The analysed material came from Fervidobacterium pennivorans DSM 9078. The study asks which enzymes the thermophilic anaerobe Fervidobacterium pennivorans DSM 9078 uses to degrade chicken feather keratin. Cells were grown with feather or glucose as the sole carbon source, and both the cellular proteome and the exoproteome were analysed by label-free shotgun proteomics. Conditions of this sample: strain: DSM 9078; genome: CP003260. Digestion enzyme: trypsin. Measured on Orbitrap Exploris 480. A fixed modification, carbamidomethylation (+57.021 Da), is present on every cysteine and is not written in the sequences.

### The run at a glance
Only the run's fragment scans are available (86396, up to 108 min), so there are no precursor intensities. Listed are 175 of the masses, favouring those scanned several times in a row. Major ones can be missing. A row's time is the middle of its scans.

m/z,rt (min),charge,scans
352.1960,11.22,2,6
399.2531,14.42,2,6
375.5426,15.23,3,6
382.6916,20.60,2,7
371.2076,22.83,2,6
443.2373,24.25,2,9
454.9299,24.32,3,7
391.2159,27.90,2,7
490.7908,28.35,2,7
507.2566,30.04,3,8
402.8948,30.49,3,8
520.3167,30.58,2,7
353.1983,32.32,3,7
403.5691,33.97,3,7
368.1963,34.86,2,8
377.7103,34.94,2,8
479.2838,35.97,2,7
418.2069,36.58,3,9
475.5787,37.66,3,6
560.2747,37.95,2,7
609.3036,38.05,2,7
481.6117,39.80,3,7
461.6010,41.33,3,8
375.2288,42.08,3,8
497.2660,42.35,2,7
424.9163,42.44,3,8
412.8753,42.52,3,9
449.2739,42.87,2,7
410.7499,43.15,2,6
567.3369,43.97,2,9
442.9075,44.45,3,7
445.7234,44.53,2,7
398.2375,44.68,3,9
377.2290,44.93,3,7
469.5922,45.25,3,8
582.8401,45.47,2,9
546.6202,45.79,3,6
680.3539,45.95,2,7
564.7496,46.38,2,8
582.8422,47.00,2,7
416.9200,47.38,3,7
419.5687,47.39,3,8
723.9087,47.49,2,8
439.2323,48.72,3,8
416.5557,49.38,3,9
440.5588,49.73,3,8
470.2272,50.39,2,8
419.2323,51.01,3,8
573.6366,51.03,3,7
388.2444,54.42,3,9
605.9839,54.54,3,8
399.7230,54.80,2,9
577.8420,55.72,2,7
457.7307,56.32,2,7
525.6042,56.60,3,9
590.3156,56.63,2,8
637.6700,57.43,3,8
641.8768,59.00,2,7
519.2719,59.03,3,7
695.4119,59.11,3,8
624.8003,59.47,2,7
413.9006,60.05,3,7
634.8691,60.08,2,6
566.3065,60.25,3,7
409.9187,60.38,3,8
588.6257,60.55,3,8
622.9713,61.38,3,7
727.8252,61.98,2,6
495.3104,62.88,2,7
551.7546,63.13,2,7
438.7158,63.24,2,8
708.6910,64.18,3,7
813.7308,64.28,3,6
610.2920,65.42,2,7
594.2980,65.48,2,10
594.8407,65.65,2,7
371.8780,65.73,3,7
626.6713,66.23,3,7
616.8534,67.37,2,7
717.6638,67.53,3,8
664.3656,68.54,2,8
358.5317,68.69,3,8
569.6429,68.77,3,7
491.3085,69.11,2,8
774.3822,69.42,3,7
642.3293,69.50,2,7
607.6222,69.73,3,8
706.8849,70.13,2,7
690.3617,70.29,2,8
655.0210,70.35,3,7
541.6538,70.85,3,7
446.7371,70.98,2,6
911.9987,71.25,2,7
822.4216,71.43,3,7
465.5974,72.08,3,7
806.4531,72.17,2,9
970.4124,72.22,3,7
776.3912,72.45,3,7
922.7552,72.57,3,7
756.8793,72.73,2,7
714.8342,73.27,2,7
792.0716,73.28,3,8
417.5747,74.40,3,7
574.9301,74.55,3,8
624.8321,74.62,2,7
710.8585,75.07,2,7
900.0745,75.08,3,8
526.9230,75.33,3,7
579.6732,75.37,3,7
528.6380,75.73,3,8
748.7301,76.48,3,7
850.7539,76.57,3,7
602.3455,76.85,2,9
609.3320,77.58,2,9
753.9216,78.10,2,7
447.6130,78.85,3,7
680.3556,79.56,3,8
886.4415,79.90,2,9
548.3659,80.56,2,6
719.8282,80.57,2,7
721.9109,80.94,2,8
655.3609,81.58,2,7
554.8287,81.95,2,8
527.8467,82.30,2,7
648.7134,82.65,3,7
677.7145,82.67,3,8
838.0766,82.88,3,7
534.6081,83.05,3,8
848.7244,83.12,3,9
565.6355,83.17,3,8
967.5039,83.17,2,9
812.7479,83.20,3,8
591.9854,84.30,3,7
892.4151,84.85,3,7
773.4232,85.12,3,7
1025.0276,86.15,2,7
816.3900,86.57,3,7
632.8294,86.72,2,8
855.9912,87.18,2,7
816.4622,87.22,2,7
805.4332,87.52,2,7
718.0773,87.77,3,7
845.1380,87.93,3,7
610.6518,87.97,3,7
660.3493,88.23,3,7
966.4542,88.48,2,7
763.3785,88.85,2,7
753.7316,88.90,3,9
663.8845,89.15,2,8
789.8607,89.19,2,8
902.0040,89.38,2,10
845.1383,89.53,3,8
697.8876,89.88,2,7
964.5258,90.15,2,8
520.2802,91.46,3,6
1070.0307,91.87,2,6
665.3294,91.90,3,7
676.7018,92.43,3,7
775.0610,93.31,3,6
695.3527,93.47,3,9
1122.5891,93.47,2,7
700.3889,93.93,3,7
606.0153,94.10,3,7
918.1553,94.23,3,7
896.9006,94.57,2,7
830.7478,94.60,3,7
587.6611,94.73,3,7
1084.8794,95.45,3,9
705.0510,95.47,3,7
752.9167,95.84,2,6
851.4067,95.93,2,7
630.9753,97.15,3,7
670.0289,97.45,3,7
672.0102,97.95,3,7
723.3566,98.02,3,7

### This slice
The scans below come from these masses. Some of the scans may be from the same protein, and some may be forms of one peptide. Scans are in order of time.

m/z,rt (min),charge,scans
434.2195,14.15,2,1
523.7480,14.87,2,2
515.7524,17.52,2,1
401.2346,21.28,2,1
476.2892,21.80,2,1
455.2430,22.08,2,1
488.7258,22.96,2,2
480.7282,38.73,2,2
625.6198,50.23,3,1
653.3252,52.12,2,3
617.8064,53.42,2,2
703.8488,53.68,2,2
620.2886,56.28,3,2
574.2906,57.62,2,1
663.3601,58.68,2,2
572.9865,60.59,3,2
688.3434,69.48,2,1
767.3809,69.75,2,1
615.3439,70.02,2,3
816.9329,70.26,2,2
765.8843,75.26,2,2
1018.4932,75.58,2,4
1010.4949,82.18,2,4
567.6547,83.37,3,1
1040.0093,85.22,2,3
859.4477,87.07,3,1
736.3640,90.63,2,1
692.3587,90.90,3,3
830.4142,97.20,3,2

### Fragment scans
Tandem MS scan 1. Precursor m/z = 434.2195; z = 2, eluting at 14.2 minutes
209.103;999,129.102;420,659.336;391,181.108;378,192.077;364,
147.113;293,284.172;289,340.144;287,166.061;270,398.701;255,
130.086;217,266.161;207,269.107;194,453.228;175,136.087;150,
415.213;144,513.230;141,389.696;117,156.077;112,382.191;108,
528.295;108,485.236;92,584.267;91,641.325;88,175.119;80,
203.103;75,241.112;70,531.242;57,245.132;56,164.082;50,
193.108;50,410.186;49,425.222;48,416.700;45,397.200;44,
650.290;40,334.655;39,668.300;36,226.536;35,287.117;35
Top hit: AHMIMHK 99%
Source protein: 3-oxoacyl-(Acyl-carrier-protein) synthase III (Ferpe_0636, H9UB72)
Fragment matches: 209.103 is b2, 129.102 is y1-H2O, 659.336 is y5, 181.108 is a2, 147.113 is y1, 284.172 is y2, 340.144 is b3, 398.701 is y6^2+, 130.086 is y1-NH3, 266.161 is y2-H2O, 269.107 is int. HM, 453.228 is b4, 415.213 is y3, 513.230 is int. HMIM, 382.191 is int. HMI, 528.295 is y4, 584.267 is b5, 241.112 is int. HM-CO, 245.132 is int. MI, 397.200 is y3-H2O

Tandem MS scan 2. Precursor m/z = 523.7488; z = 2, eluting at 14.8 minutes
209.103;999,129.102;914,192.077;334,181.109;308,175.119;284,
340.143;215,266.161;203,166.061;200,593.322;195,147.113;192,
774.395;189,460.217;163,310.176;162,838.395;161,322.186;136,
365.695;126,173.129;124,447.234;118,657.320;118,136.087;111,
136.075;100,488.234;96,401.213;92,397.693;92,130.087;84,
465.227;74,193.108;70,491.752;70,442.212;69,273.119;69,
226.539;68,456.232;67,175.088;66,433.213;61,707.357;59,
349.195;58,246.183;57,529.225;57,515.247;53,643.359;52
Against scan 1, this peptide measures about 179.06 Da heavier. Recurring here: that scan's b2 and b3. Moved by the same mass, divided by the ion's charge: that scan's y4 to 707.357 (y5 here), y5 to 838.395 (y6 here), y6^2+ to 488.234 (y7^2+ here).
Top hit: AHMIM(+15.99)HKY 99%
Source protein: 3-oxoacyl-(Acyl-carrier-protein) synthase III (Ferpe_0636, H9UB72)
Fragment matches: 209.103 is b2, 181.109 is a2, 340.143 is b3, 774.395 is y6-CH4SO, 310.176 is y2, 838.395 is y6, 447.234 is y3, 136.075 is Imm-Y, 488.234 is y7^2+, 491.752 is prec-CH4SO^2+, 456.232 is y7-CH4SO^2+, 433.213 is b7^2+, 707.357 is y5, 529.225 is int. HMIM(+15.99), 643.359 is y5-CH4SO

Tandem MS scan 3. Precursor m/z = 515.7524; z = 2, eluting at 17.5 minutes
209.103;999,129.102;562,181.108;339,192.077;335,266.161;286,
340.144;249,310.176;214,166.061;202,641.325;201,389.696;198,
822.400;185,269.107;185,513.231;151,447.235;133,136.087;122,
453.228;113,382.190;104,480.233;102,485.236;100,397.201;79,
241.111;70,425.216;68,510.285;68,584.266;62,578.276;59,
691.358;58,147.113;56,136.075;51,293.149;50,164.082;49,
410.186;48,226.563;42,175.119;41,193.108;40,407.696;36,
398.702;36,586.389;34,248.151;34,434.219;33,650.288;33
Relative to scan 2, the neutral mass is about 15.99 Da lighter. Recurring here: that scan's b2, b3, y2 and y3. Moved by the same mass, divided by the ion's charge: that scan's b7^2+ to 425.216, y5 to 691.358, y6 to 822.400, y7^2+ to 480.233.
Top hit: AHMIMHKY 99%
Source protein: 3-oxoacyl-(Acyl-carrier-protein) synthase III (Ferpe_0636, H9UB72)
Fragment matches: 209.103 is b2, 181.108 is a2, 266.161 is int. HK, 340.144 is b3, 310.176 is y2, 822.400 is y6, 269.107 is int. HM, 513.231 is int. HMIM, 447.235 is y3, 453.228 is b4, 382.190 is int. HMI, 480.233 is y7^2+, 397.201 is int. MHK, 241.111 is int. HM-CO, 425.216 is b7^2+, 510.285 is int. IMHK, 584.266 is b5, 578.276 is y4, 691.358 is y5, 136.075 is Imm-Y, 293.149 is y2-NH3

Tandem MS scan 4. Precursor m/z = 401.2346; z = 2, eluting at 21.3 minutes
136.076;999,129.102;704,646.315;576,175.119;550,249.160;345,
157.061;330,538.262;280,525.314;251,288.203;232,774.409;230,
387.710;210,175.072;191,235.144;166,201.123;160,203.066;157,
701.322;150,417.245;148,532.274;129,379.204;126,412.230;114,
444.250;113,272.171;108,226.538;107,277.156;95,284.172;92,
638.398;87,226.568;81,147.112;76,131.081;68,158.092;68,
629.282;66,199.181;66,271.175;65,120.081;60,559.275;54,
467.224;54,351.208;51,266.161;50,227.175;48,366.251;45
Top hit: YLIGAHK 85% / anything else 15%
Source protein: 3-oxoacyl-(Acyl-carrier-protein) synthase III (Ferpe_0636, H9UB72)
Fragment matches: 136.076 is Imm-Y, 129.102 is y1-H2O, 249.160 is a2, 525.314 is y5, 412.230 is y4, 277.156 is b2, 284.172 is y2, 638.398 is y6, 147.112 is y1, 266.161 is y2-H2O

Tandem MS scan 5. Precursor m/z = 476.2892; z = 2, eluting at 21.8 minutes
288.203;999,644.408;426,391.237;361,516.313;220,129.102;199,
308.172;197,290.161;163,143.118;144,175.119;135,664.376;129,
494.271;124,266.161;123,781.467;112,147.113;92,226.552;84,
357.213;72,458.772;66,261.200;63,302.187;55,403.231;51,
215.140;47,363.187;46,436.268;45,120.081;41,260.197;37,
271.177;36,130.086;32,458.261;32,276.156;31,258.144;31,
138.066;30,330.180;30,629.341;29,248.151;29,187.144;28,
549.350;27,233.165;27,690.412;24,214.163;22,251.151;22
Top hit: GLHKLDLR 99%
Source protein: 3-oxoacyl-(Acyl-carrier-protein) synthase III (Ferpe_0636, H9UB72)
Fragment matches: 288.203 is y2, 644.408 is y5, 391.237 is y6^2+, 516.313 is y4, 308.172 is b3, 290.161 is b3-H2O, 143.118 is a2, 175.119 is y1, 664.376 is b6, 494.271 is int. HKLD, 266.161 is int. HK, 781.467 is y6, 357.213 is int. KLD, 403.231 is y3, 436.268 is b4, 271.177 is y2-NH3, 549.350 is b5, 251.151 is int. LH

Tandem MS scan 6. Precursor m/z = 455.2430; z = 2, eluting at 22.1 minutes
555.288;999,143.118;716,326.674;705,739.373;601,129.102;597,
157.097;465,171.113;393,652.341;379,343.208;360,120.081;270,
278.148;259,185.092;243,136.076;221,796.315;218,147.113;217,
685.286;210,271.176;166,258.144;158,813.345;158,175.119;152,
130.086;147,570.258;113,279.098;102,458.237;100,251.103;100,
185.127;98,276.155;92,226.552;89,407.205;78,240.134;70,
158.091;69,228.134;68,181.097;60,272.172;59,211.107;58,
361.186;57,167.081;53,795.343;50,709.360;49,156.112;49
Top hit: AVSPPDAPR 99%
Source protein: 3-oxoacyl-(Acyl-carrier-protein) synthase III (Ferpe_0636, H9UB72)
Fragment matches: 555.288 is y5, 143.118 is a2, 326.674 is y6^2+, 739.373 is y7, 157.097 is int. SP-CO, 171.113 is b2, 652.341 is y6, 343.208 is y3, 278.148 is y5^2+, 185.092 is int. SP, 258.144 is b3, 175.119 is y1, 458.237 is y4, 240.134 is b3-H2O, 158.091 is y1-NH3, 272.172 is y2, 361.186 is y7-H2O^2+, 167.081 is int. SP-H2O

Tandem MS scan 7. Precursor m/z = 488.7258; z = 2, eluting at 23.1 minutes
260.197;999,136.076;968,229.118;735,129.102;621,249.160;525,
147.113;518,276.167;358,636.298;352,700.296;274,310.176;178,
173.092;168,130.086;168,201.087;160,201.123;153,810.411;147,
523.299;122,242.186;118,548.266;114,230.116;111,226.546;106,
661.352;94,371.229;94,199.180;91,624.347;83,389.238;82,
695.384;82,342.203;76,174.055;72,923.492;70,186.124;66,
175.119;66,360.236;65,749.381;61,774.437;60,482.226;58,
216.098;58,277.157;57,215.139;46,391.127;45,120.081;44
Top hit: YIAM(+15.99)GDYK 99%
Source protein: 3-oxoacyl-(Acyl-carrier-protein) synthase III (Ferpe_0636, H9UB72)
Fragment matches: 136.076 is Imm-Y, 129.102 is y1-H2O, 249.160 is a2, 147.113 is y1, 636.298 is y6-CH4SO, 700.296 is y6, 310.176 is y2, 130.086 is y1-NH3, 749.381 is y7-CH4SO, 482.226 is y4, 277.157 is b2, 391.127 is int. AM(+15.99)GD
Likely interfering peptide: NEGKLIDATYGRK [z=3] - 360.236 is y3, 523.299 is y4, 624.347 is y5, 695.384 is y6, 810.411 is y7, 923.492 is y8

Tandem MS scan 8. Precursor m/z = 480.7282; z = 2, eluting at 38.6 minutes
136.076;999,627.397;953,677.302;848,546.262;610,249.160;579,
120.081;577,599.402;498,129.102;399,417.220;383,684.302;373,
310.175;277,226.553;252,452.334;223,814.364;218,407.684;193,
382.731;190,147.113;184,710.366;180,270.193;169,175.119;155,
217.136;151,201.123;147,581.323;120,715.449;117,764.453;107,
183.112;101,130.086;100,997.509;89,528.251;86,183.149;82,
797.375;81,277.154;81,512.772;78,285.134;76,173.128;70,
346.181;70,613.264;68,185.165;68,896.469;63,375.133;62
Relative to scan 7, the neutral mass is about 16.00 Da lighter. The peaks in common include that scan's b2, y1 and y2. Shifted by that mass: that scan's y6 to 684.302.
Top hit: YIAMGDYK 99%
Source protein: 3-oxoacyl-(Acyl-carrier-protein) synthase III (Ferpe_0636, H9UB72)
Fragment matches: 136.076 is Imm-Y, 249.160 is a2, 129.102 is y1-H2O, 684.302 is y6, 310.175 is y2, 147.113 is y1, 130.086 is y1-NH3, 277.154 is b2, 613.264 is y5, 375.133 is int. AMGD
Likely interfering peptide: RIPIFHMEAGNR [z=3] - 175.119 is y1, 270.193 is b2, 346.181 is y3, 417.220 is y4, 546.262 is y5, 627.397 is b5, 677.302 is y6, 764.453 is b6, 814.364 is y7

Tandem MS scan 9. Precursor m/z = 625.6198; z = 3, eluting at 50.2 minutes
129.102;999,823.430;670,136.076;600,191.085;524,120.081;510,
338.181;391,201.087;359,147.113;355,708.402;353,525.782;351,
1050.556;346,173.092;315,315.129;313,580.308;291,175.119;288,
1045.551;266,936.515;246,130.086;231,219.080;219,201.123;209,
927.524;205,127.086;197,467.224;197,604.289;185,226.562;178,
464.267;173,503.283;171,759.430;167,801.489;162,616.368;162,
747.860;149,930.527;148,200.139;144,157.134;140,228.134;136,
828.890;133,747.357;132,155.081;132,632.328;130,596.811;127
Top hit: M(+15.99)AYDDAFDEGKIEQVK 99%
Source protein: 3-oxoacyl-(Acyl-carrier-protein) synthase III (Ferpe_0636, H9UB72)
Fragment matches: 129.102 is y1-H2O, 136.076 is Imm-Y, 191.085 is a2, 120.081 is Imm-F, 147.113 is y1, 1045.551 is y9, 130.086 is y1-NH3, 219.080 is b2, 604.289 is prec-CH4SO^3+, 503.283 is y4, 801.489 is y7, 616.368 is y5, 747.860 is y13^2+ 13C, 930.527 is y8, 828.890 is y14^2+, 747.357 is y13^2+, 155.081 is b2-CH4SO, 632.328 is y11^2+, 596.811 is y10^2+

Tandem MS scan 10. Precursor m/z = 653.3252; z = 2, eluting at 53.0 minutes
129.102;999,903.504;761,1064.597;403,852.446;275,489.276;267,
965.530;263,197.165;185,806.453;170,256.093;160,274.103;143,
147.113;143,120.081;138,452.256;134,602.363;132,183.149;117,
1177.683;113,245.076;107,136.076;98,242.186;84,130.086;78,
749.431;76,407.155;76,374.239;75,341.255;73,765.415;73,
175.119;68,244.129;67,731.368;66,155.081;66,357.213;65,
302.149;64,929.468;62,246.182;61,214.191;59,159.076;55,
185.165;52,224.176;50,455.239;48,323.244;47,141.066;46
Top hit: ASDEPGFIGSVAR 99%
Source protein: 3-oxoacyl-(Acyl-carrier-protein) synthase III (Ferpe_0636, H9UB72)
Fragment matches: 903.504 is y9, 489.276 is y5, 806.453 is y8, 256.093 is b3-H2O, 274.103 is b3, 120.081 is Imm-F, 452.256 is y9^2+, 602.363 is y6, 749.431 is y7, 175.119 is y1, 244.129 is int. GSV, 357.213 is int. IGSV, 302.149 is int. PGF, 159.076 is b2, 141.066 is b2-H2O

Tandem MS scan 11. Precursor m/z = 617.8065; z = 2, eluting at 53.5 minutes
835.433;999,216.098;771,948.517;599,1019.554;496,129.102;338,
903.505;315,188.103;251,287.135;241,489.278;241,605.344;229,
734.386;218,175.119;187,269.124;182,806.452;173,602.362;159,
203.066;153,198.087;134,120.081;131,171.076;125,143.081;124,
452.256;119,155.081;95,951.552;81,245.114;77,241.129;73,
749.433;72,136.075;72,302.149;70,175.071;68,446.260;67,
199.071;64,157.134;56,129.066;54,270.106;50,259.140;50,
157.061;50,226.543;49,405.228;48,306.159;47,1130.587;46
Against scan 10, this peptide measures about 71.04 Da lighter. Recurring here: scan 10's y1, y5, y6, y7, y8, y9 and y9^2+. Moved by the same mass: scan 10's b3 to 203.066 (b2 here).
Top hit: SDEPGFIGSVAR 99%
Source protein: 3-oxoacyl-(Acyl-carrier-protein) synthase III (Ferpe_0636, H9UB72)
Fragment matches: 903.505 is y9, 489.278 is y5, 175.119 is y1, 806.452 is y8, 602.362 is y6, 203.066 is b2, 120.081 is Imm-F, 452.256 is y9^2+, 749.433 is y7, 302.149 is int. PGF, 175.071 is a2

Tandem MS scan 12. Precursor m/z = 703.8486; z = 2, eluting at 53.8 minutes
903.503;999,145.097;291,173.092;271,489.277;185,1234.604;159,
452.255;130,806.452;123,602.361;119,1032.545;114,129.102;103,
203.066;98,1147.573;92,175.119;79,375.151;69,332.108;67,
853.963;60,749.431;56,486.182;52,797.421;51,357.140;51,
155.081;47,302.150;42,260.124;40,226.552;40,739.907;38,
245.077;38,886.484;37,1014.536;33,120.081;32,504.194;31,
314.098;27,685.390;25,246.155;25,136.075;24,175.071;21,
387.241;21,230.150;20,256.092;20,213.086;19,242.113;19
Against scan 10, the neutral mass is about 101.05 Da heavier. Recurring here: scan 10's y1, y5, y6, y7, y8, y9 and y9^2+. Shifted by that mass: scan 10's b2 to 260.124 (b3 here), b3 to 375.151 (b4 here).
Top hit: TASDEPGFIGSVAR 99%
Source protein: 3-oxoacyl-(Acyl-carrier-protein) synthase III (Ferpe_0636, H9UB72)
Fragment matches: 903.503 is y9, 145.097 is a2, 173.092 is b2, 489.277 is y5, 1234.604 is y12, 452.255 is y9^2+, 806.452 is y8, 602.361 is y6, 1032.545 is y10, 203.066 is int. SD, 1147.573 is y11, 175.119 is y1, 375.151 is b4, 332.108 is int. SDE, 749.431 is y7, 486.182 is b5-H2O, 357.140 is b4-H2O, 155.081 is b2-H2O, 302.150 is int. PGF, 260.124 is b3, 245.077 is int. DE, 886.484 is y9-NH3, 1014.536 is y10-H2O, 120.081 is Imm-F, 504.194 is b5, 314.098 is int. SDE-H2O, 246.155 is y2, 175.071 is int. SD-CO, 242.113 is b3-H2O

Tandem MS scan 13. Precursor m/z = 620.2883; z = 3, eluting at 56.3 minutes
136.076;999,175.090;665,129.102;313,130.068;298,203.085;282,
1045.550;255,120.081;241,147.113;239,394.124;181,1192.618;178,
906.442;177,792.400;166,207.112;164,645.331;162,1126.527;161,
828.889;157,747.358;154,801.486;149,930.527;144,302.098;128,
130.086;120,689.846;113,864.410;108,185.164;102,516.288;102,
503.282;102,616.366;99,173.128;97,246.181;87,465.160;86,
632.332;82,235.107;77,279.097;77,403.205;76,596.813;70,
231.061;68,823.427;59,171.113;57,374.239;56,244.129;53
Against scan 9, this peptide measures about 15.99 Da lighter. The peaks in common include that scan's y5, y7, y8, y9, y10^2+, y11^2+, y13^2+ and y14^2+. Moved by the same mass: that scan's b2 to 203.085.
Top hit: MAYDDAFDEGKIEQVK 99%
Source protein: 3-oxoacyl-(Acyl-carrier-protein) synthase III (Ferpe_0636, H9UB72)
Fragment matches: 136.076 is Imm-Y, 175.090 is a2, 129.102 is y1-H2O, 203.085 is b2, 1045.550 is y9, 120.081 is Imm-F, 147.113 is y1, 394.124 is int. YDD, 1192.618 is y10, 207.112 is int. AY-CO, 828.889 is y14^2+, 747.358 is y13^2+, 801.486 is y7, 930.527 is y8, 302.098 is int. DDA, 130.086 is y1-NH3, 689.846 is y12^2+, 864.410 is y15^2+, 503.282 is y4, 616.366 is y5, 246.181 is y2, 465.160 is int. AYDD, 632.332 is y11^2+, 235.107 is int. AY, 279.097 is int. YD, 596.813 is y10^2+, 231.061 is int. DD, 374.239 is y3

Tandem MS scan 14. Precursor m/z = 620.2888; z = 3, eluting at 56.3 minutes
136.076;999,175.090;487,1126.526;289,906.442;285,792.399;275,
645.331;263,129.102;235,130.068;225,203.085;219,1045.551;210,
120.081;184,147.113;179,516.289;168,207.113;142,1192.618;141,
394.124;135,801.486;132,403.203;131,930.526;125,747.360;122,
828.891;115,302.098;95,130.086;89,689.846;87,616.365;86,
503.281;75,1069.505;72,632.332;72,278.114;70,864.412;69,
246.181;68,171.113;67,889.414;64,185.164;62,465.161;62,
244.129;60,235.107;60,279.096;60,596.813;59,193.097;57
The same precursor as scan 13 and at about the same time. The peaks in common include that scan's y9, y10, y10^2+, y11^2+, y12^2+, y13^2+, y14^2+ and y15^2+.
Top hit: MAYDDAFDEGKIEQVK 99%
Source protein: 3-oxoacyl-(Acyl-carrier-protein) synthase III (Ferpe_0636, H9UB72)
Fragment matches: 136.076 is Imm-Y, 175.090 is a2, 129.102 is y1-H2O, 203.085 is b2, 1045.551 is y9, 120.081 is Imm-F, 147.113 is y1, 207.113 is int. AY-CO, 1192.618 is y10, 394.124 is int. YDD, 801.486 is y7, 930.526 is y8, 747.360 is y13^2+, 828.891 is y14^2+, 302.098 is int. DDA, 130.086 is y1-NH3, 689.846 is y12^2+, 616.365 is y5, 503.281 is y4, 632.332 is y11^2+, 864.412 is y15^2+, 246.181 is y2, 465.161 is int. AYDD, 235.107 is int. AY, 279.096 is int. YD, 596.813 is y10^2+

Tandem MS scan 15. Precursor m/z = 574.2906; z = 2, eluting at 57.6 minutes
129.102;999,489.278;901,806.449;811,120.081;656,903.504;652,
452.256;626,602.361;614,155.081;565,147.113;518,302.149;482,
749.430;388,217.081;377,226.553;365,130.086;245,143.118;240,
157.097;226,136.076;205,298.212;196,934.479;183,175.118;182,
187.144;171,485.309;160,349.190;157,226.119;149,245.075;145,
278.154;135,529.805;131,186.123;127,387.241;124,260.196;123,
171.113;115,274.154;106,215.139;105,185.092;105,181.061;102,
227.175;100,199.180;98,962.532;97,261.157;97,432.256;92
Against scan 11, the neutral mass is about 87.03 Da lighter. Recurring here: that scan's y1, y5, y6, y7, y8, y9 and y9^2+.
Top hit: DEPGFIGSVAR 99%
Source protein: 3-oxoacyl-(Acyl-carrier-protein) synthase III (Ferpe_0636, H9UB72)
Fragment matches: 489.278 is y5, 806.449 is y8, 120.081 is Imm-F, 903.504 is y9, 452.256 is y9^2+, 602.361 is y6, 155.081 is int. PG, 302.149 is int. PGF, 749.430 is y7, 217.081 is a2, 143.118 is int. IG-CO, 175.118 is y1, 245.075 is b2, 171.113 is int. IG, 432.256 is y4

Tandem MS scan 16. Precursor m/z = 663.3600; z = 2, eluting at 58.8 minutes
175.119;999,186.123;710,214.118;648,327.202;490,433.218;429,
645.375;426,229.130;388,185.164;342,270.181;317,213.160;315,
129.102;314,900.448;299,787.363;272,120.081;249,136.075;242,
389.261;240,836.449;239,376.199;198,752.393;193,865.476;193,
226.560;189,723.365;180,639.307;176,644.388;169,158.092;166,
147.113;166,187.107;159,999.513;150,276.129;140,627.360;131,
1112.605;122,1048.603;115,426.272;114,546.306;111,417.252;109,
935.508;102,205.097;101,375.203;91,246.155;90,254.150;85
Top hit: NVLVIGTYAM(+15.99)TK 90%
Source protein: 3-oxoacyl-(Acyl-carrier-protein) synthase III (Ferpe_0636, H9UB72)
Fragment matches: 186.123 is a2, 214.118 is b2, 327.202 is b3, 270.181 is int. VIG, 129.102 is y1-H2O, 900.448 is y8, 787.363 is y7, 136.075 is Imm-Y, 836.449 is y8-CH4SO, 723.365 is y7-CH4SO, 147.113 is y1, 999.513 is y9, 1112.605 is y10, 1048.603 is y10-CH4SO, 426.272 is b4

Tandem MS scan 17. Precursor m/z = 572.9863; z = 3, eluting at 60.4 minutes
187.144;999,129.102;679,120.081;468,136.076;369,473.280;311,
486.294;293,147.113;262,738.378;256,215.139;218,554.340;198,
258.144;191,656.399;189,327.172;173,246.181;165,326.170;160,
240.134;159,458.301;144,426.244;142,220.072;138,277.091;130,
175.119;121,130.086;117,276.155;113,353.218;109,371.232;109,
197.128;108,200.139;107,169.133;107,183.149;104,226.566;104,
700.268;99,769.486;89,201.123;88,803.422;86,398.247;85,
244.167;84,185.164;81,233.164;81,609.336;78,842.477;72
Top hit: TIEKVM(+15.99)ETLGLPIEK 90%
Source protein: 3-oxoacyl-(Acyl-carrier-protein) synthase III (Ferpe_0636, H9UB72)
Fragment matches: 187.144 is a2, 129.102 is y1-H2O, 486.294 is y4, 147.113 is y1, 215.139 is b2, 258.144 is y2-H2O, 656.399 is y6, 326.170 is b3-H2O, 130.086 is y1-NH3, 276.155 is y2, 371.232 is y3-H2O, 197.128 is b2-H2O, 769.486 is y7

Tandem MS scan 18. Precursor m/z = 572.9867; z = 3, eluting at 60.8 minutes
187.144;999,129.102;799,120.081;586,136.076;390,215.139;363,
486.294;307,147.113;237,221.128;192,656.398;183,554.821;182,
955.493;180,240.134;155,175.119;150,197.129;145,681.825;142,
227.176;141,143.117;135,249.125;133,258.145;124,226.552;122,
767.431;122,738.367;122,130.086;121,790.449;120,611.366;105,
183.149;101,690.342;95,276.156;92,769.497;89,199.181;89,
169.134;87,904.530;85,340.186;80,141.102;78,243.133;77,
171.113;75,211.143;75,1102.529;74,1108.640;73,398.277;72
The same precursor as scan 17 and at about the same time. The peaks in common include scan 17's b2, y1, y2, y4 and y6.
Top hit: TIEKVM(+15.99)ETLGLPIEK 90%
Source protein: 3-oxoacyl-(Acyl-carrier-protein) synthase III (Ferpe_0636, H9UB72)
Fragment matches: 187.144 is a2, 129.102 is y1-H2O, 215.139 is b2, 486.294 is y4, 147.113 is y1, 656.398 is y6, 197.129 is b2-H2O, 258.145 is y2-H2O, 130.086 is y1-NH3, 276.156 is y2, 340.186 is int. PIE

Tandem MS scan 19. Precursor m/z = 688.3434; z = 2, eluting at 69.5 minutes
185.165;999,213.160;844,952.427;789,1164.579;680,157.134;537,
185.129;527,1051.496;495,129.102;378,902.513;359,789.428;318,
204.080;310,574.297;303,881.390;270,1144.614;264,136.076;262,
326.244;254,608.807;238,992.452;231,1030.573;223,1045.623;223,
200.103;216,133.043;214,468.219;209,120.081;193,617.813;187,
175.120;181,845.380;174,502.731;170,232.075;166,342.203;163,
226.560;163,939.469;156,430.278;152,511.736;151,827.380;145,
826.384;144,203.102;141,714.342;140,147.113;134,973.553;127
Top hit: CANGALMLDIAAR 99%
Source protein: 3-oxoacyl-(Acyl-carrier-protein) synthase III (Ferpe_0636, H9UB72)
Fragment matches: 902.513 is y8, 789.428 is y7, 204.080 is a2, 1144.614 is y11, 1030.573 is y10, 133.043 is a1, 175.120 is y1, 232.075 is b2, 430.278 is y4, 973.553 is y9

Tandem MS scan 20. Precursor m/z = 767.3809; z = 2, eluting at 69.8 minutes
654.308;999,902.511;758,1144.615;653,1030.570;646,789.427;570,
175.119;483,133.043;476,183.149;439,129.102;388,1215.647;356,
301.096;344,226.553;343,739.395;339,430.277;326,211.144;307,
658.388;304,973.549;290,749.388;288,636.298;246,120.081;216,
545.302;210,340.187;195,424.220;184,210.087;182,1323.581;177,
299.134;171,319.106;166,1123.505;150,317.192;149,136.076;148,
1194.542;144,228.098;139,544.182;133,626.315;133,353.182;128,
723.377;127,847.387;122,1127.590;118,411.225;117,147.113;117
Against scan 19, this peptide measures about 158.08 Da heavier. Shared peaks include scan 19's y1, y4, y7, y8, y9, y10 and y11.
Top hit: ASCANGALMLDIAAR 99%
Source protein: 3-oxoacyl-(Acyl-carrier-protein) synthase III (Ferpe_0636, H9UB72)
Fragment matches: 902.511 is y8, 1144.615 is y11, 1030.570 is y10, 789.427 is y7, 175.119 is y1, 133.043 is Imm-C(cam), 1215.647 is y12, 301.096 is b3-H2O, 430.277 is y4, 658.388 is y6, 973.549 is y9, 545.302 is y5, 319.106 is b3, 317.192 is y3, 544.182 is b6-NH3, 1127.590 is y11-NH3

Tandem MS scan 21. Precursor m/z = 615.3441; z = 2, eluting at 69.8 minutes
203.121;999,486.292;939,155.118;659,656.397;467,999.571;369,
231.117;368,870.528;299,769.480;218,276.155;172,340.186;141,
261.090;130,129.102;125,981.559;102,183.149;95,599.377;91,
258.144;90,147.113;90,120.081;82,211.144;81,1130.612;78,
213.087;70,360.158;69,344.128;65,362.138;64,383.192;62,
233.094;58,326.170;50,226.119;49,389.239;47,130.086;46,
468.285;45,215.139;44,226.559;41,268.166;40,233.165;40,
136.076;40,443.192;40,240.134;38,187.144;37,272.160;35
Relative to scan 17, this peptide measures about 487.26 Da lighter. The peaks in common include that scan's y1, y2, y4, y6 and y7.
Top hit: VMETLGLPIEK 99%
Source protein: 3-oxoacyl-(Acyl-carrier-protein) synthase III (Ferpe_0636, H9UB72)
Fragment matches: 203.121 is a2, 486.292 is y4, 656.397 is y6, 999.571 is y9, 231.117 is b2, 870.528 is y8, 769.480 is y7, 276.155 is y2, 340.186 is int. PIE, 261.090 is int. ME, 129.102 is y1-H2O, 981.559 is y9-H2O, 183.149 is int. LP-CO, 599.377 is y5, 258.144 is y2-H2O, 147.113 is y1, 211.144 is int. LP, 1130.612 is y10, 360.158 is b3, 344.128 is int. MET-H2O, 362.138 is int. MET, 233.094 is int. ME-CO, 389.239 is y3, 130.086 is y1-NH3, 468.285 is y4-H2O, 215.139 is int. TL, 268.166 is int. GLP, 443.192 is b4-H2O, 187.144 is int. TL-CO, 272.160 is int. TLG

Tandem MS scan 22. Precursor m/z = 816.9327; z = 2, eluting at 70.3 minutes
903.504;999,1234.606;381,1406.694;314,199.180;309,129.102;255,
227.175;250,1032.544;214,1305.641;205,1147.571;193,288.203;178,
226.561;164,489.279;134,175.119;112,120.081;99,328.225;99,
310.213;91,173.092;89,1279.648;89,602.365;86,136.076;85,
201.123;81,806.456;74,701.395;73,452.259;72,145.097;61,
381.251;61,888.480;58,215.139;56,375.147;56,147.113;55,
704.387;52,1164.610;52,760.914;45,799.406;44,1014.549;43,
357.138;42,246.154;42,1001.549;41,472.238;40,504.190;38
Relative to scan 12, this peptide measures about 226.17 Da heavier. The peaks in common include that scan's y5, y6, y8, y9, y9^2+, y10, y11 and y12.
Top hit: ILTASDEPGFIGSVAR 99%
Source protein: 3-oxoacyl-(Acyl-carrier-protein) synthase III (Ferpe_0636, H9UB72)
Fragment matches: 903.504 is y9, 1234.606 is y12, 1406.694 is y14, 199.180 is a2, 227.175 is b2, 1032.544 is y10, 1305.641 is y13, 1147.571 is y11, 489.279 is y5, 175.119 is y1, 120.081 is Imm-F, 328.225 is b3, 310.213 is b3-H2O, 173.092 is int. TA, 602.365 is y6, 806.456 is y8, 452.259 is y9^2+, 145.097 is int. TA-CO, 381.251 is b4-H2O, 215.139 is int. LT, 1014.549 is y10-H2O, 246.154 is y2

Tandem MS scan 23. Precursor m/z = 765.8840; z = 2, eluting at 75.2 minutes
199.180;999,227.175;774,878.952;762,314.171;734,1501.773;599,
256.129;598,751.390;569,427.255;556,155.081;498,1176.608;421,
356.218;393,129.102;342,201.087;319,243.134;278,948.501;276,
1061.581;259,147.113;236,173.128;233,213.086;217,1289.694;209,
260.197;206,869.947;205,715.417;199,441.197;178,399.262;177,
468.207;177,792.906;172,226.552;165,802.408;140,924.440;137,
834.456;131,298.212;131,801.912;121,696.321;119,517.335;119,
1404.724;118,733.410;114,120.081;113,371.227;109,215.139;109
Top hit: TVNEEGWPMLINK 50% / anything else 50%
Source protein: 3-oxoacyl-(Acyl-carrier-protein) synthase III (Ferpe_0636, H9UB72), if the peptide is right
Fragment matches: 129.102 is y1-H2O, 147.113 is y1, 173.128 is a2, 715.417 is y6

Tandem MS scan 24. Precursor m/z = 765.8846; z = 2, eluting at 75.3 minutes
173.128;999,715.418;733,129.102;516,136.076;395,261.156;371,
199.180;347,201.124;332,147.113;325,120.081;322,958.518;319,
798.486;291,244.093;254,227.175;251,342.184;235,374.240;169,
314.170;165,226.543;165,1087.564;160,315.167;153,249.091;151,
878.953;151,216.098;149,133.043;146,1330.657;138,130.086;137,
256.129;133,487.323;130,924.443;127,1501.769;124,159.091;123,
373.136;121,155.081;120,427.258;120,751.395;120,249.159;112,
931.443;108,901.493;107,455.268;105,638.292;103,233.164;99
Top hit: TVNEEGWPMLINK 99%
Source protein: 3-oxoacyl-(Acyl-carrier-protein) synthase III (Ferpe_0636, H9UB72)
Fragment matches: 173.128 is a2, 715.418 is y6, 129.102 is y1-H2O, 261.156 is y2, 199.180 is int. LI-CO, 201.124 is b2, 147.113 is y1, 958.518 is y8, 244.093 is int. NE, 227.175 is int. LI, 342.184 is int. PML, 374.240 is y3, 1087.564 is y9, 315.167 is b3, 216.098 is int. NE-CO, 1330.657 is y11, 130.086 is y1-NH3, 487.323 is y4, 159.091 is Imm-W, 373.136 is int. NEE, 901.493 is y7, 455.268 is int. PMLI

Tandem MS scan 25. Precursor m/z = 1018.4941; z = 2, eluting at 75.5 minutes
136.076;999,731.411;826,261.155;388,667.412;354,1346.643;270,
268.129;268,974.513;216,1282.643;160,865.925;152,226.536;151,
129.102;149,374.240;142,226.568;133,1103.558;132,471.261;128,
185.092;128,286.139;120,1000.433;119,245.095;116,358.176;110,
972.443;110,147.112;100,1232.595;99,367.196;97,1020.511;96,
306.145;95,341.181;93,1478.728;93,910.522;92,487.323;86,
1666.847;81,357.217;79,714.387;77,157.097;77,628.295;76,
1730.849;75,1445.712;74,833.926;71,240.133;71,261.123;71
Compared with scan 24, this peptide measures about 505.22 Da heavier. Shared peaks include that scan's y1, y2, y3 and y4.
Top hit: AAYPSTVNEEGWPM(+15.99)LINK 99%
Source protein: 3-oxoacyl-(Acyl-carrier-protein) synthase III (Ferpe_0636, H9UB72)
Fragment matches: 136.076 is Imm-Y, 731.411 is y6, 261.155 is y2, 667.412 is y6-CH4SO, 1346.643 is y11, 268.129 is int. PST-H2O, 974.513 is y8, 1282.643 is y11-CH4SO, 865.925 is y15^2+, 129.102 is y1-H2O, 374.240 is y3, 1103.558 is y9, 471.261 is int. PM(+15.99)LI, 185.092 is int. PS, 286.139 is int. PST, 245.095 is int. PM(+15.99), 147.112 is y1, 1232.595 is y10, 306.145 is b3, 487.323 is y4, 1666.847 is y15-CH4SO, 357.217 is y3-NH3, 714.387 is y6-NH3, 157.097 is int. PS-CO, 628.295 is int. PSTVNE, 1730.849 is y15, 1445.712 is y12, 833.926 is y15-CH4SO^2+, 261.123 is int. YP

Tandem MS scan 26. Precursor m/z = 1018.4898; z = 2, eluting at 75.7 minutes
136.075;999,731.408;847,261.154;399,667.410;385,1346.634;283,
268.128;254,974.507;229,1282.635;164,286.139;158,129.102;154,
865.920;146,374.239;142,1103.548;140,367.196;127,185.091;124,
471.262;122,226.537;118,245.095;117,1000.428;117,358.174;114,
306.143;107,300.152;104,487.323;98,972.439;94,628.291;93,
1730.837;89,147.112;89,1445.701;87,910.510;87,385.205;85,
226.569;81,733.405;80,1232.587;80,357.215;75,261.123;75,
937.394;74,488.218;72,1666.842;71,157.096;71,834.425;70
The same precursor as scan 25 and at about the same time. Shared peaks include scan 25's y6, y8, y9, y10, y11, y12, y15 and y15^2+.
Top hit: AAYPSTVNEEGWPM(+15.99)LINK 99%
Source protein: 3-oxoacyl-(Acyl-carrier-protein) synthase III (Ferpe_0636, H9UB72)
Fragment matches: 136.075 is Imm-Y, 731.408 is y6, 261.154 is y2, 667.410 is y6-CH4SO, 1346.634 is y11, 268.128 is int. PST-H2O, 974.507 is y8, 1282.635 is y11-CH4SO, 286.139 is int. PST, 129.102 is y1-H2O, 865.920 is y15^2+, 374.239 is y3, 1103.548 is y9, 185.091 is int. PS, 471.262 is int. PM(+15.99)LI, 245.095 is int. PM(+15.99), 306.143 is b3, 487.323 is y4, 628.291 is int. PSTVNE, 1730.837 is y15, 147.112 is y1, 1445.701 is y12, 910.510 is y8-CH4SO, 385.205 is int. PSTV, 1232.587 is y10, 357.215 is y3-NH3, 261.123 is int. YP, 1666.842 is y15-CH4SO, 157.096 is int. PS-CO

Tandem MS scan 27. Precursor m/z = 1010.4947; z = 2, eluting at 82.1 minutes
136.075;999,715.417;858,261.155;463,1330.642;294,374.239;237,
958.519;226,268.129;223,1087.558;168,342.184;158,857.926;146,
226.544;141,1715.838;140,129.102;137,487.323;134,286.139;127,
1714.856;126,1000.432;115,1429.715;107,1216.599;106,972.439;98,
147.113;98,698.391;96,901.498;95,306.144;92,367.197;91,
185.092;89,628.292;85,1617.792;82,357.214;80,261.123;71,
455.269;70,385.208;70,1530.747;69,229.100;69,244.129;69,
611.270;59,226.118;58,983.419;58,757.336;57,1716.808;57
Relative to scan 26, the neutral mass is about 15.99 Da lighter. Shared peaks include that scan's b3, y1, y2, y3 and y4. Shifted by that mass: scan 26's y6 to 715.417, y8 to 958.519, y9 to 1087.558, y10 to 1216.599, y11 to 1330.642.
Top hit: AAYPSTVNEEGWPMLINK 99%
Source protein: 3-oxoacyl-(Acyl-carrier-protein) synthase III (Ferpe_0636, H9UB72)
Fragment matches: 136.075 is Imm-Y, 715.417 is y6, 261.155 is y2, 1330.642 is y11, 374.239 is y3, 958.519 is y8, 268.129 is int. PST-H2O, 1087.558 is y9, 342.184 is int. PML, 857.926 is y15^2+, 129.102 is y1-H2O, 487.323 is y4, 286.139 is int. PST, 1714.856 is y15, 1429.715 is y12, 1216.599 is y10, 147.113 is y1, 698.391 is y6-NH3, 901.498 is y7, 306.144 is b3, 185.092 is int. PS, 628.292 is int. PSTVNE, 1617.792 is y14, 357.214 is y3-NH3, 261.123 is int. YP, 455.269 is int. PMLI, 385.208 is int. PSTV, 1530.747 is y13, 229.100 is int. PM, 244.129 is y2-NH3

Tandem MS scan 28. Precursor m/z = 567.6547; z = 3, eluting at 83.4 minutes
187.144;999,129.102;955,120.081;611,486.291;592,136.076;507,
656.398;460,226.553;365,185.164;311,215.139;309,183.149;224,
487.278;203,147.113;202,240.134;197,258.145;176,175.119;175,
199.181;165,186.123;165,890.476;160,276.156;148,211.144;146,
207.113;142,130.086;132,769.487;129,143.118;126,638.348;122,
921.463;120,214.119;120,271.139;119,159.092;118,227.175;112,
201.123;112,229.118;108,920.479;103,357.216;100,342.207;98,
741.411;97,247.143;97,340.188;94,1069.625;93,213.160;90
Relative to scan 17, the neutral mass is about 15.99 Da lighter. Recurring here: that scan's b2, y1, y2, y4, y6 and y7.
Top hit: TIEKVMETLGLPIEK 90%
Source protein: 3-oxoacyl-(Acyl-carrier-protein) synthase III (Ferpe_0636, H9UB72)
Fragment matches: 187.144 is a2, 129.102 is y1-H2O, 486.291 is y4, 656.398 is y6, 215.139 is b2, 147.113 is y1, 258.145 is y2-H2O, 276.156 is y2, 130.086 is y1-NH3, 769.487 is y7, 357.216 is int. EKV, 340.188 is int. PIE

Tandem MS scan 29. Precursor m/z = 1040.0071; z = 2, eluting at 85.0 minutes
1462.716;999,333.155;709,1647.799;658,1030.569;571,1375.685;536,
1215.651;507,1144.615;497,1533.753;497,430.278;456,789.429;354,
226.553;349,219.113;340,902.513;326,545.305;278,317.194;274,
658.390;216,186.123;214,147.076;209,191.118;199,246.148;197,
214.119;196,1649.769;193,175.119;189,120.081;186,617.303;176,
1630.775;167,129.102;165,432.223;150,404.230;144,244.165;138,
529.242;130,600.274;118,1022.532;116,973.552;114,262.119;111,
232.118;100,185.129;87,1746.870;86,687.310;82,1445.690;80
Compared with scan 20, this peptide measures about 545.25 Da heavier. Shared peaks include scan 20's y5, y6, y7, y8, y9, y10, y11 and y12.
Top hit: AFNVNASCANGALMLDIAAR 99%
Source protein: 3-oxoacyl-(Acyl-carrier-protein) synthase III (Ferpe_0636, H9UB72)
Fragment matches: 1462.716 is y14, 333.155 is b3, 1647.799 is y16, 1030.569 is y10, 1375.685 is y13, 1215.651 is y12, 1144.615 is y11, 1533.753 is y15, 430.278 is y4, 789.429 is y7, 219.113 is b2, 902.513 is y8, 545.305 is y5, 317.194 is y3, 658.390 is y6, 186.123 is int. NV-CO, 191.118 is a2, 214.119 is int. NV, 175.119 is y1, 120.081 is Imm-F, 617.303 is b6, 1630.775 is y16-NH3, 432.223 is b4, 404.230 is a4, 529.242 is b5-NH3, 600.274 is b6-NH3, 973.552 is y9, 262.119 is int. FN, 185.129 is int. AL, 1746.870 is y17, 687.310 is b7-NH3, 1445.690 is y14-NH3

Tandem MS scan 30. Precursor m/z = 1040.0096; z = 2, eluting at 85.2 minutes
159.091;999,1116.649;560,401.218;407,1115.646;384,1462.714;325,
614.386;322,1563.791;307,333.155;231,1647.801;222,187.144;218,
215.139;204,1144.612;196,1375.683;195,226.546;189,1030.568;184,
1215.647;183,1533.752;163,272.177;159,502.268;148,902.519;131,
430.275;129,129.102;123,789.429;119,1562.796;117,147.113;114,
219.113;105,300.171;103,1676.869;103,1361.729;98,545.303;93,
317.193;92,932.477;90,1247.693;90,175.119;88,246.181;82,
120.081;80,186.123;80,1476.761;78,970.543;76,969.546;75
The same precursor as scan 29 and at about the same time. Recurring here: scan 29's y8, y10, y11, y12, y13, y14, y15 and y16.
Top hit: AFNVNASCANGALMLDIAAR 99%
Source protein: 3-oxoacyl-(Acyl-carrier-protein) synthase III (Ferpe_0636, H9UB72)
Fragment matches: 1462.714 is y14, 333.155 is b3, 1647.801 is y16, 1144.612 is y11, 1375.683 is y13, 1030.568 is y10, 1215.647 is y12, 1533.752 is y15, 902.519 is y8, 430.275 is y4, 789.429 is y7, 219.113 is b2, 300.171 is y3-NH3, 545.303 is y5, 317.193 is y3, 175.119 is y1, 120.081 is Imm-F

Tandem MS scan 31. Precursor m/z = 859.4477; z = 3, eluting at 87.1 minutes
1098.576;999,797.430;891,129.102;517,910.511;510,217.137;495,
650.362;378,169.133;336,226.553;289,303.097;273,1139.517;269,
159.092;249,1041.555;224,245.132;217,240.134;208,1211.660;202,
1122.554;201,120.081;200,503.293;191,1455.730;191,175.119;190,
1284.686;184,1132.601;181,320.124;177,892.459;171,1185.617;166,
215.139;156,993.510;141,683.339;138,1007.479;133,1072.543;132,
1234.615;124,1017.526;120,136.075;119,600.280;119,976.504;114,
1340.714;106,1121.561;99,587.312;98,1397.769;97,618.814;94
Top hit: LMEKYNITKDEIGMIFFTQVR 99%
Source protein: 3-oxoacyl-(Acyl-carrier-protein) synthase III (Ferpe_0636, H9UB72)
Fragment matches: 1098.576 is y9, 797.430 is y6, 910.511 is y7, 217.137 is a2, 650.362 is y5, 1041.555 is y8, 245.132 is b2, 1211.660 is y10, 120.081 is Imm-F, 503.293 is y4, 1455.730 is y12, 175.119 is y1, 892.459 is b7, 215.139 is int. IT, 993.510 is b8, 683.339 is b11^2+, 136.075 is Imm-Y, 1340.714 is y11, 618.814 is b10^2+

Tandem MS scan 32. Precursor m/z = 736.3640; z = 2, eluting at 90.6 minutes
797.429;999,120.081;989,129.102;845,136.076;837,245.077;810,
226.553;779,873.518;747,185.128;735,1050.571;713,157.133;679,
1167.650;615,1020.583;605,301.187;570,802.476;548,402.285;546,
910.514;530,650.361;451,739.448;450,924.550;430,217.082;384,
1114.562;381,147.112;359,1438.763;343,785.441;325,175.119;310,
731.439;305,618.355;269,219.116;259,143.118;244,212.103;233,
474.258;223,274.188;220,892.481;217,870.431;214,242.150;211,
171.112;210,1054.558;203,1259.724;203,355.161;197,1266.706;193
Against scan 31, this peptide measures about 1104.61 Da lighter. The peaks in common include scan 31's y1, y5, y6 and y7.
Top hit: DEIGM(+15.99)IFFTQVR 99%
Source protein: 3-oxoacyl-(Acyl-carrier-protein) synthase III (Ferpe_0636, H9UB72)
Fragment matches: 797.429 is y6, 120.081 is Imm-F, 245.077 is b2, 1050.571 is y9-CH4SO, 910.514 is y7, 650.361 is y5, 217.082 is a2, 1114.562 is y9, 175.119 is y1, 274.188 is y2

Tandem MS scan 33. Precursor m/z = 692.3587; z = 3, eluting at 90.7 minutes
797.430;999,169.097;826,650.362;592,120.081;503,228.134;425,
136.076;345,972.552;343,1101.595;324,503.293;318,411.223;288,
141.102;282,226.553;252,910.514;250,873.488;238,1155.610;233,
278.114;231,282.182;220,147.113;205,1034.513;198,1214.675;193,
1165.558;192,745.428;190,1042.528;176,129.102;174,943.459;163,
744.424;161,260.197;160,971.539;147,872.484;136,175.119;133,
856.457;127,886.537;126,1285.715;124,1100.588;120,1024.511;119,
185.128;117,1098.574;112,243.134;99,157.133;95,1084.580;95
Relative to scan 31, the neutral mass is about 501.27 Da lighter. Recurring here: that scan's y1, y4, y5, y6, y7 and y9.
Top hit: YNITKDEIGMIFFTQVR 99%
Source protein: 3-oxoacyl-(Acyl-carrier-protein) synthase III (Ferpe_0636, H9UB72)
Fragment matches: 797.430 is y6, 650.362 is y5, 120.081 is Imm-F, 136.076 is Imm-Y, 503.293 is y4, 910.514 is y7, 278.114 is b2, 1034.513 is b9, 1165.558 is b10, 175.119 is y1, 1098.574 is y9

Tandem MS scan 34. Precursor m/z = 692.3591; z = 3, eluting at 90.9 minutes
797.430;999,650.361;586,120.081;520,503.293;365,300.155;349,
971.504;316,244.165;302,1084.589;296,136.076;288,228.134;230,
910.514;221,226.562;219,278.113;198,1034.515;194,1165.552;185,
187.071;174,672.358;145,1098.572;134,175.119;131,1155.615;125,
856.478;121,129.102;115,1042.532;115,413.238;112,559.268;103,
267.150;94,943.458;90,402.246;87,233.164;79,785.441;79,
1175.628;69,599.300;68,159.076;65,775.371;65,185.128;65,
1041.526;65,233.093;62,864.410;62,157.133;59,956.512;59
Same precursor as scan 33 and at about the same time. Shared peaks include that scan's b9, b10, y1, y4, y5, y6, y7 and y9.
Top hit: YNITKDEIGMIFFTQVR 99%
Source protein: 3-oxoacyl-(Acyl-carrier-protein) synthase III (Ferpe_0636, H9UB72)
Fragment matches: 797.430 is y6, 650.361 is y5, 120.081 is Imm-F, 503.293 is y4, 300.155 is int. EIG, 136.076 is Imm-Y, 228.134 is int. NI, 910.514 is y7, 278.113 is b2, 1034.515 is b9, 1165.552 is b10, 1098.572 is y9, 175.119 is y1, 402.246 is y3, 864.410 is b7, 956.512 is y16^2+

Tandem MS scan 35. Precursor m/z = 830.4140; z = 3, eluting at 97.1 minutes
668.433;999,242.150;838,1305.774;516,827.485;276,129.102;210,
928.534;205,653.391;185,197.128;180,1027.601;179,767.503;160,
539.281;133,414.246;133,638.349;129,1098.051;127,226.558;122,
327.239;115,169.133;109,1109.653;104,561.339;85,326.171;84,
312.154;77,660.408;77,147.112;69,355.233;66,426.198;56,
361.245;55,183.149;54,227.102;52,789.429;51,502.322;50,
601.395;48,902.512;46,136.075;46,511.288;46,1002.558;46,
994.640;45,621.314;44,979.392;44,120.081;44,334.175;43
Top hit: AEPLAFNVNASCANGALMLDIAAR 60% / anything else 40%
Source protein: 3-oxoacyl-(Acyl-carrier-protein) synthase III (Ferpe_0636, H9UB72), if the peptide is right
Fragment matches: 789.429 is y7, 902.512 is y8, 120.081 is Imm-F

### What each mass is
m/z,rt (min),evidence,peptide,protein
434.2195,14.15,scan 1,AHMIMHK,3-oxoacyl-(Acyl-carrier-protein) synthase III (H9UB72)
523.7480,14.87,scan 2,AHMIM(+15.99)HKY,3-oxoacyl-(Acyl-carrier-protein) synthase III (H9UB72)
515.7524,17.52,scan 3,AHMIMHKY,3-oxoacyl-(Acyl-carrier-protein) synthase III (H9UB72)
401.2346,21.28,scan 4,YLIGAHK,3-oxoacyl-(Acyl-carrier-protein) synthase III (H9UB72)
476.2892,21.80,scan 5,GLHKLDLR,3-oxoacyl-(Acyl-carrier-protein) synthase III (H9UB72)
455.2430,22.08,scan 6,AVSPPDAPR,3-oxoacyl-(Acyl-carrier-protein) synthase III (H9UB72)
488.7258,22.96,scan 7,YIAM(+15.99)GDYK,3-oxoacyl-(Acyl-carrier-protein) synthase III (H9UB72)
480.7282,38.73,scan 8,YIAMGDYK,3-oxoacyl-(Acyl-carrier-protein) synthase III (H9UB72)
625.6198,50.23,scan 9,M(+15.99)AYDDAFDEGKIEQVK,3-oxoacyl-(Acyl-carrier-protein) synthase III (H9UB72)
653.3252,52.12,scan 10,ASDEPGFIGSVAR,3-oxoacyl-(Acyl-carrier-protein) synthase III (H9UB72)
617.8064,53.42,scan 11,SDEPGFIGSVAR,3-oxoacyl-(Acyl-carrier-protein) synthase III (H9UB72)
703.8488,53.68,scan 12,TASDEPGFIGSVAR,3-oxoacyl-(Acyl-carrier-protein) synthase III (H9UB72)
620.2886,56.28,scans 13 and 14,MAYDDAFDEGKIEQVK,3-oxoacyl-(Acyl-carrier-protein) synthase III (H9UB72)
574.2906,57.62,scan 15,DEPGFIGSVAR,3-oxoacyl-(Acyl-carrier-protein) synthase III (H9UB72)
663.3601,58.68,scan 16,NVLVIGTYAM(+15.99)TK,3-oxoacyl-(Acyl-carrier-protein) synthase III (H9UB72)
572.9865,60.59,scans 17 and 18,TIEKVM(+15.99)ETLGLPIEK,3-oxoacyl-(Acyl-carrier-protein) synthase III (H9UB72)
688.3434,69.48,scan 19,CANGALMLDIAAR,3-oxoacyl-(Acyl-carrier-protein) synthase III (H9UB72)
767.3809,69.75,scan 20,ASCANGALMLDIAAR,3-oxoacyl-(Acyl-carrier-protein) synthase III (H9UB72)
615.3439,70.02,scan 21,VMETLGLPIEK,3-oxoacyl-(Acyl-carrier-protein) synthase III (H9UB72)
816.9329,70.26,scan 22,ILTASDEPGFIGSVAR,3-oxoacyl-(Acyl-carrier-protein) synthase III (H9UB72)
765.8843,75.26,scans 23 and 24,TVNEEGWPMLINK,3-oxoacyl-(Acyl-carrier-protein) synthase III (H9UB72)
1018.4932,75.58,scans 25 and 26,AAYPSTVNEEGWPM(+15.99)LINK,3-oxoacyl-(Acyl-carrier-protein) synthase III (H9UB72)
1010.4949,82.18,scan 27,AAYPSTVNEEGWPMLINK,3-oxoacyl-(Acyl-carrier-protein) synthase III (H9UB72)
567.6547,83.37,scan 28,TIEKVMETLGLPIEK,3-oxoacyl-(Acyl-carrier-protein) synthase III (H9UB72)
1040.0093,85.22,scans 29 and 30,AFNVNASCANGALMLDIAAR,3-oxoacyl-(Acyl-carrier-protein) synthase III (H9UB72)
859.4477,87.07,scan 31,LMEKYNITKDEIGMIFFTQVR,3-oxoacyl-(Acyl-carrier-protein) synthase III (H9UB72)
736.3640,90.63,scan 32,DEIGM(+15.99)IFFTQVR,3-oxoacyl-(Acyl-carrier-protein) synthase III (H9UB72)
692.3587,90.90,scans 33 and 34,YNITKDEIGMIFFTQVR,3-oxoacyl-(Acyl-carrier-protein) synthase III (H9UB72)
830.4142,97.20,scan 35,AEPLAFNVNASCANGALMLDIAAR (uncertain),"3-oxoacyl-(Acyl-carrier-protein) synthase III (H9UB72), if the peptide is right"

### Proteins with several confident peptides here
- Scans 1, 2, 3, 4, 5, 6, 7, 8, 9, 10, 11, 12, 13, 14, 15, 16, 17, 18, 19, 20, 21, 22, 24, 25, 26, 27, 28, 29, 30, 31, 32, 33 and 34: 23 peptides of 3-oxoacyl-(Acyl-carrier-protein) synthase III (Ferpe_0636, H9UB72). These scans cover residues 87-95, 98-104, 109-148, 168-183, 209-255, 258-280 and 290-305 of its 327 residues. Scans 23 and 35 may belong here too.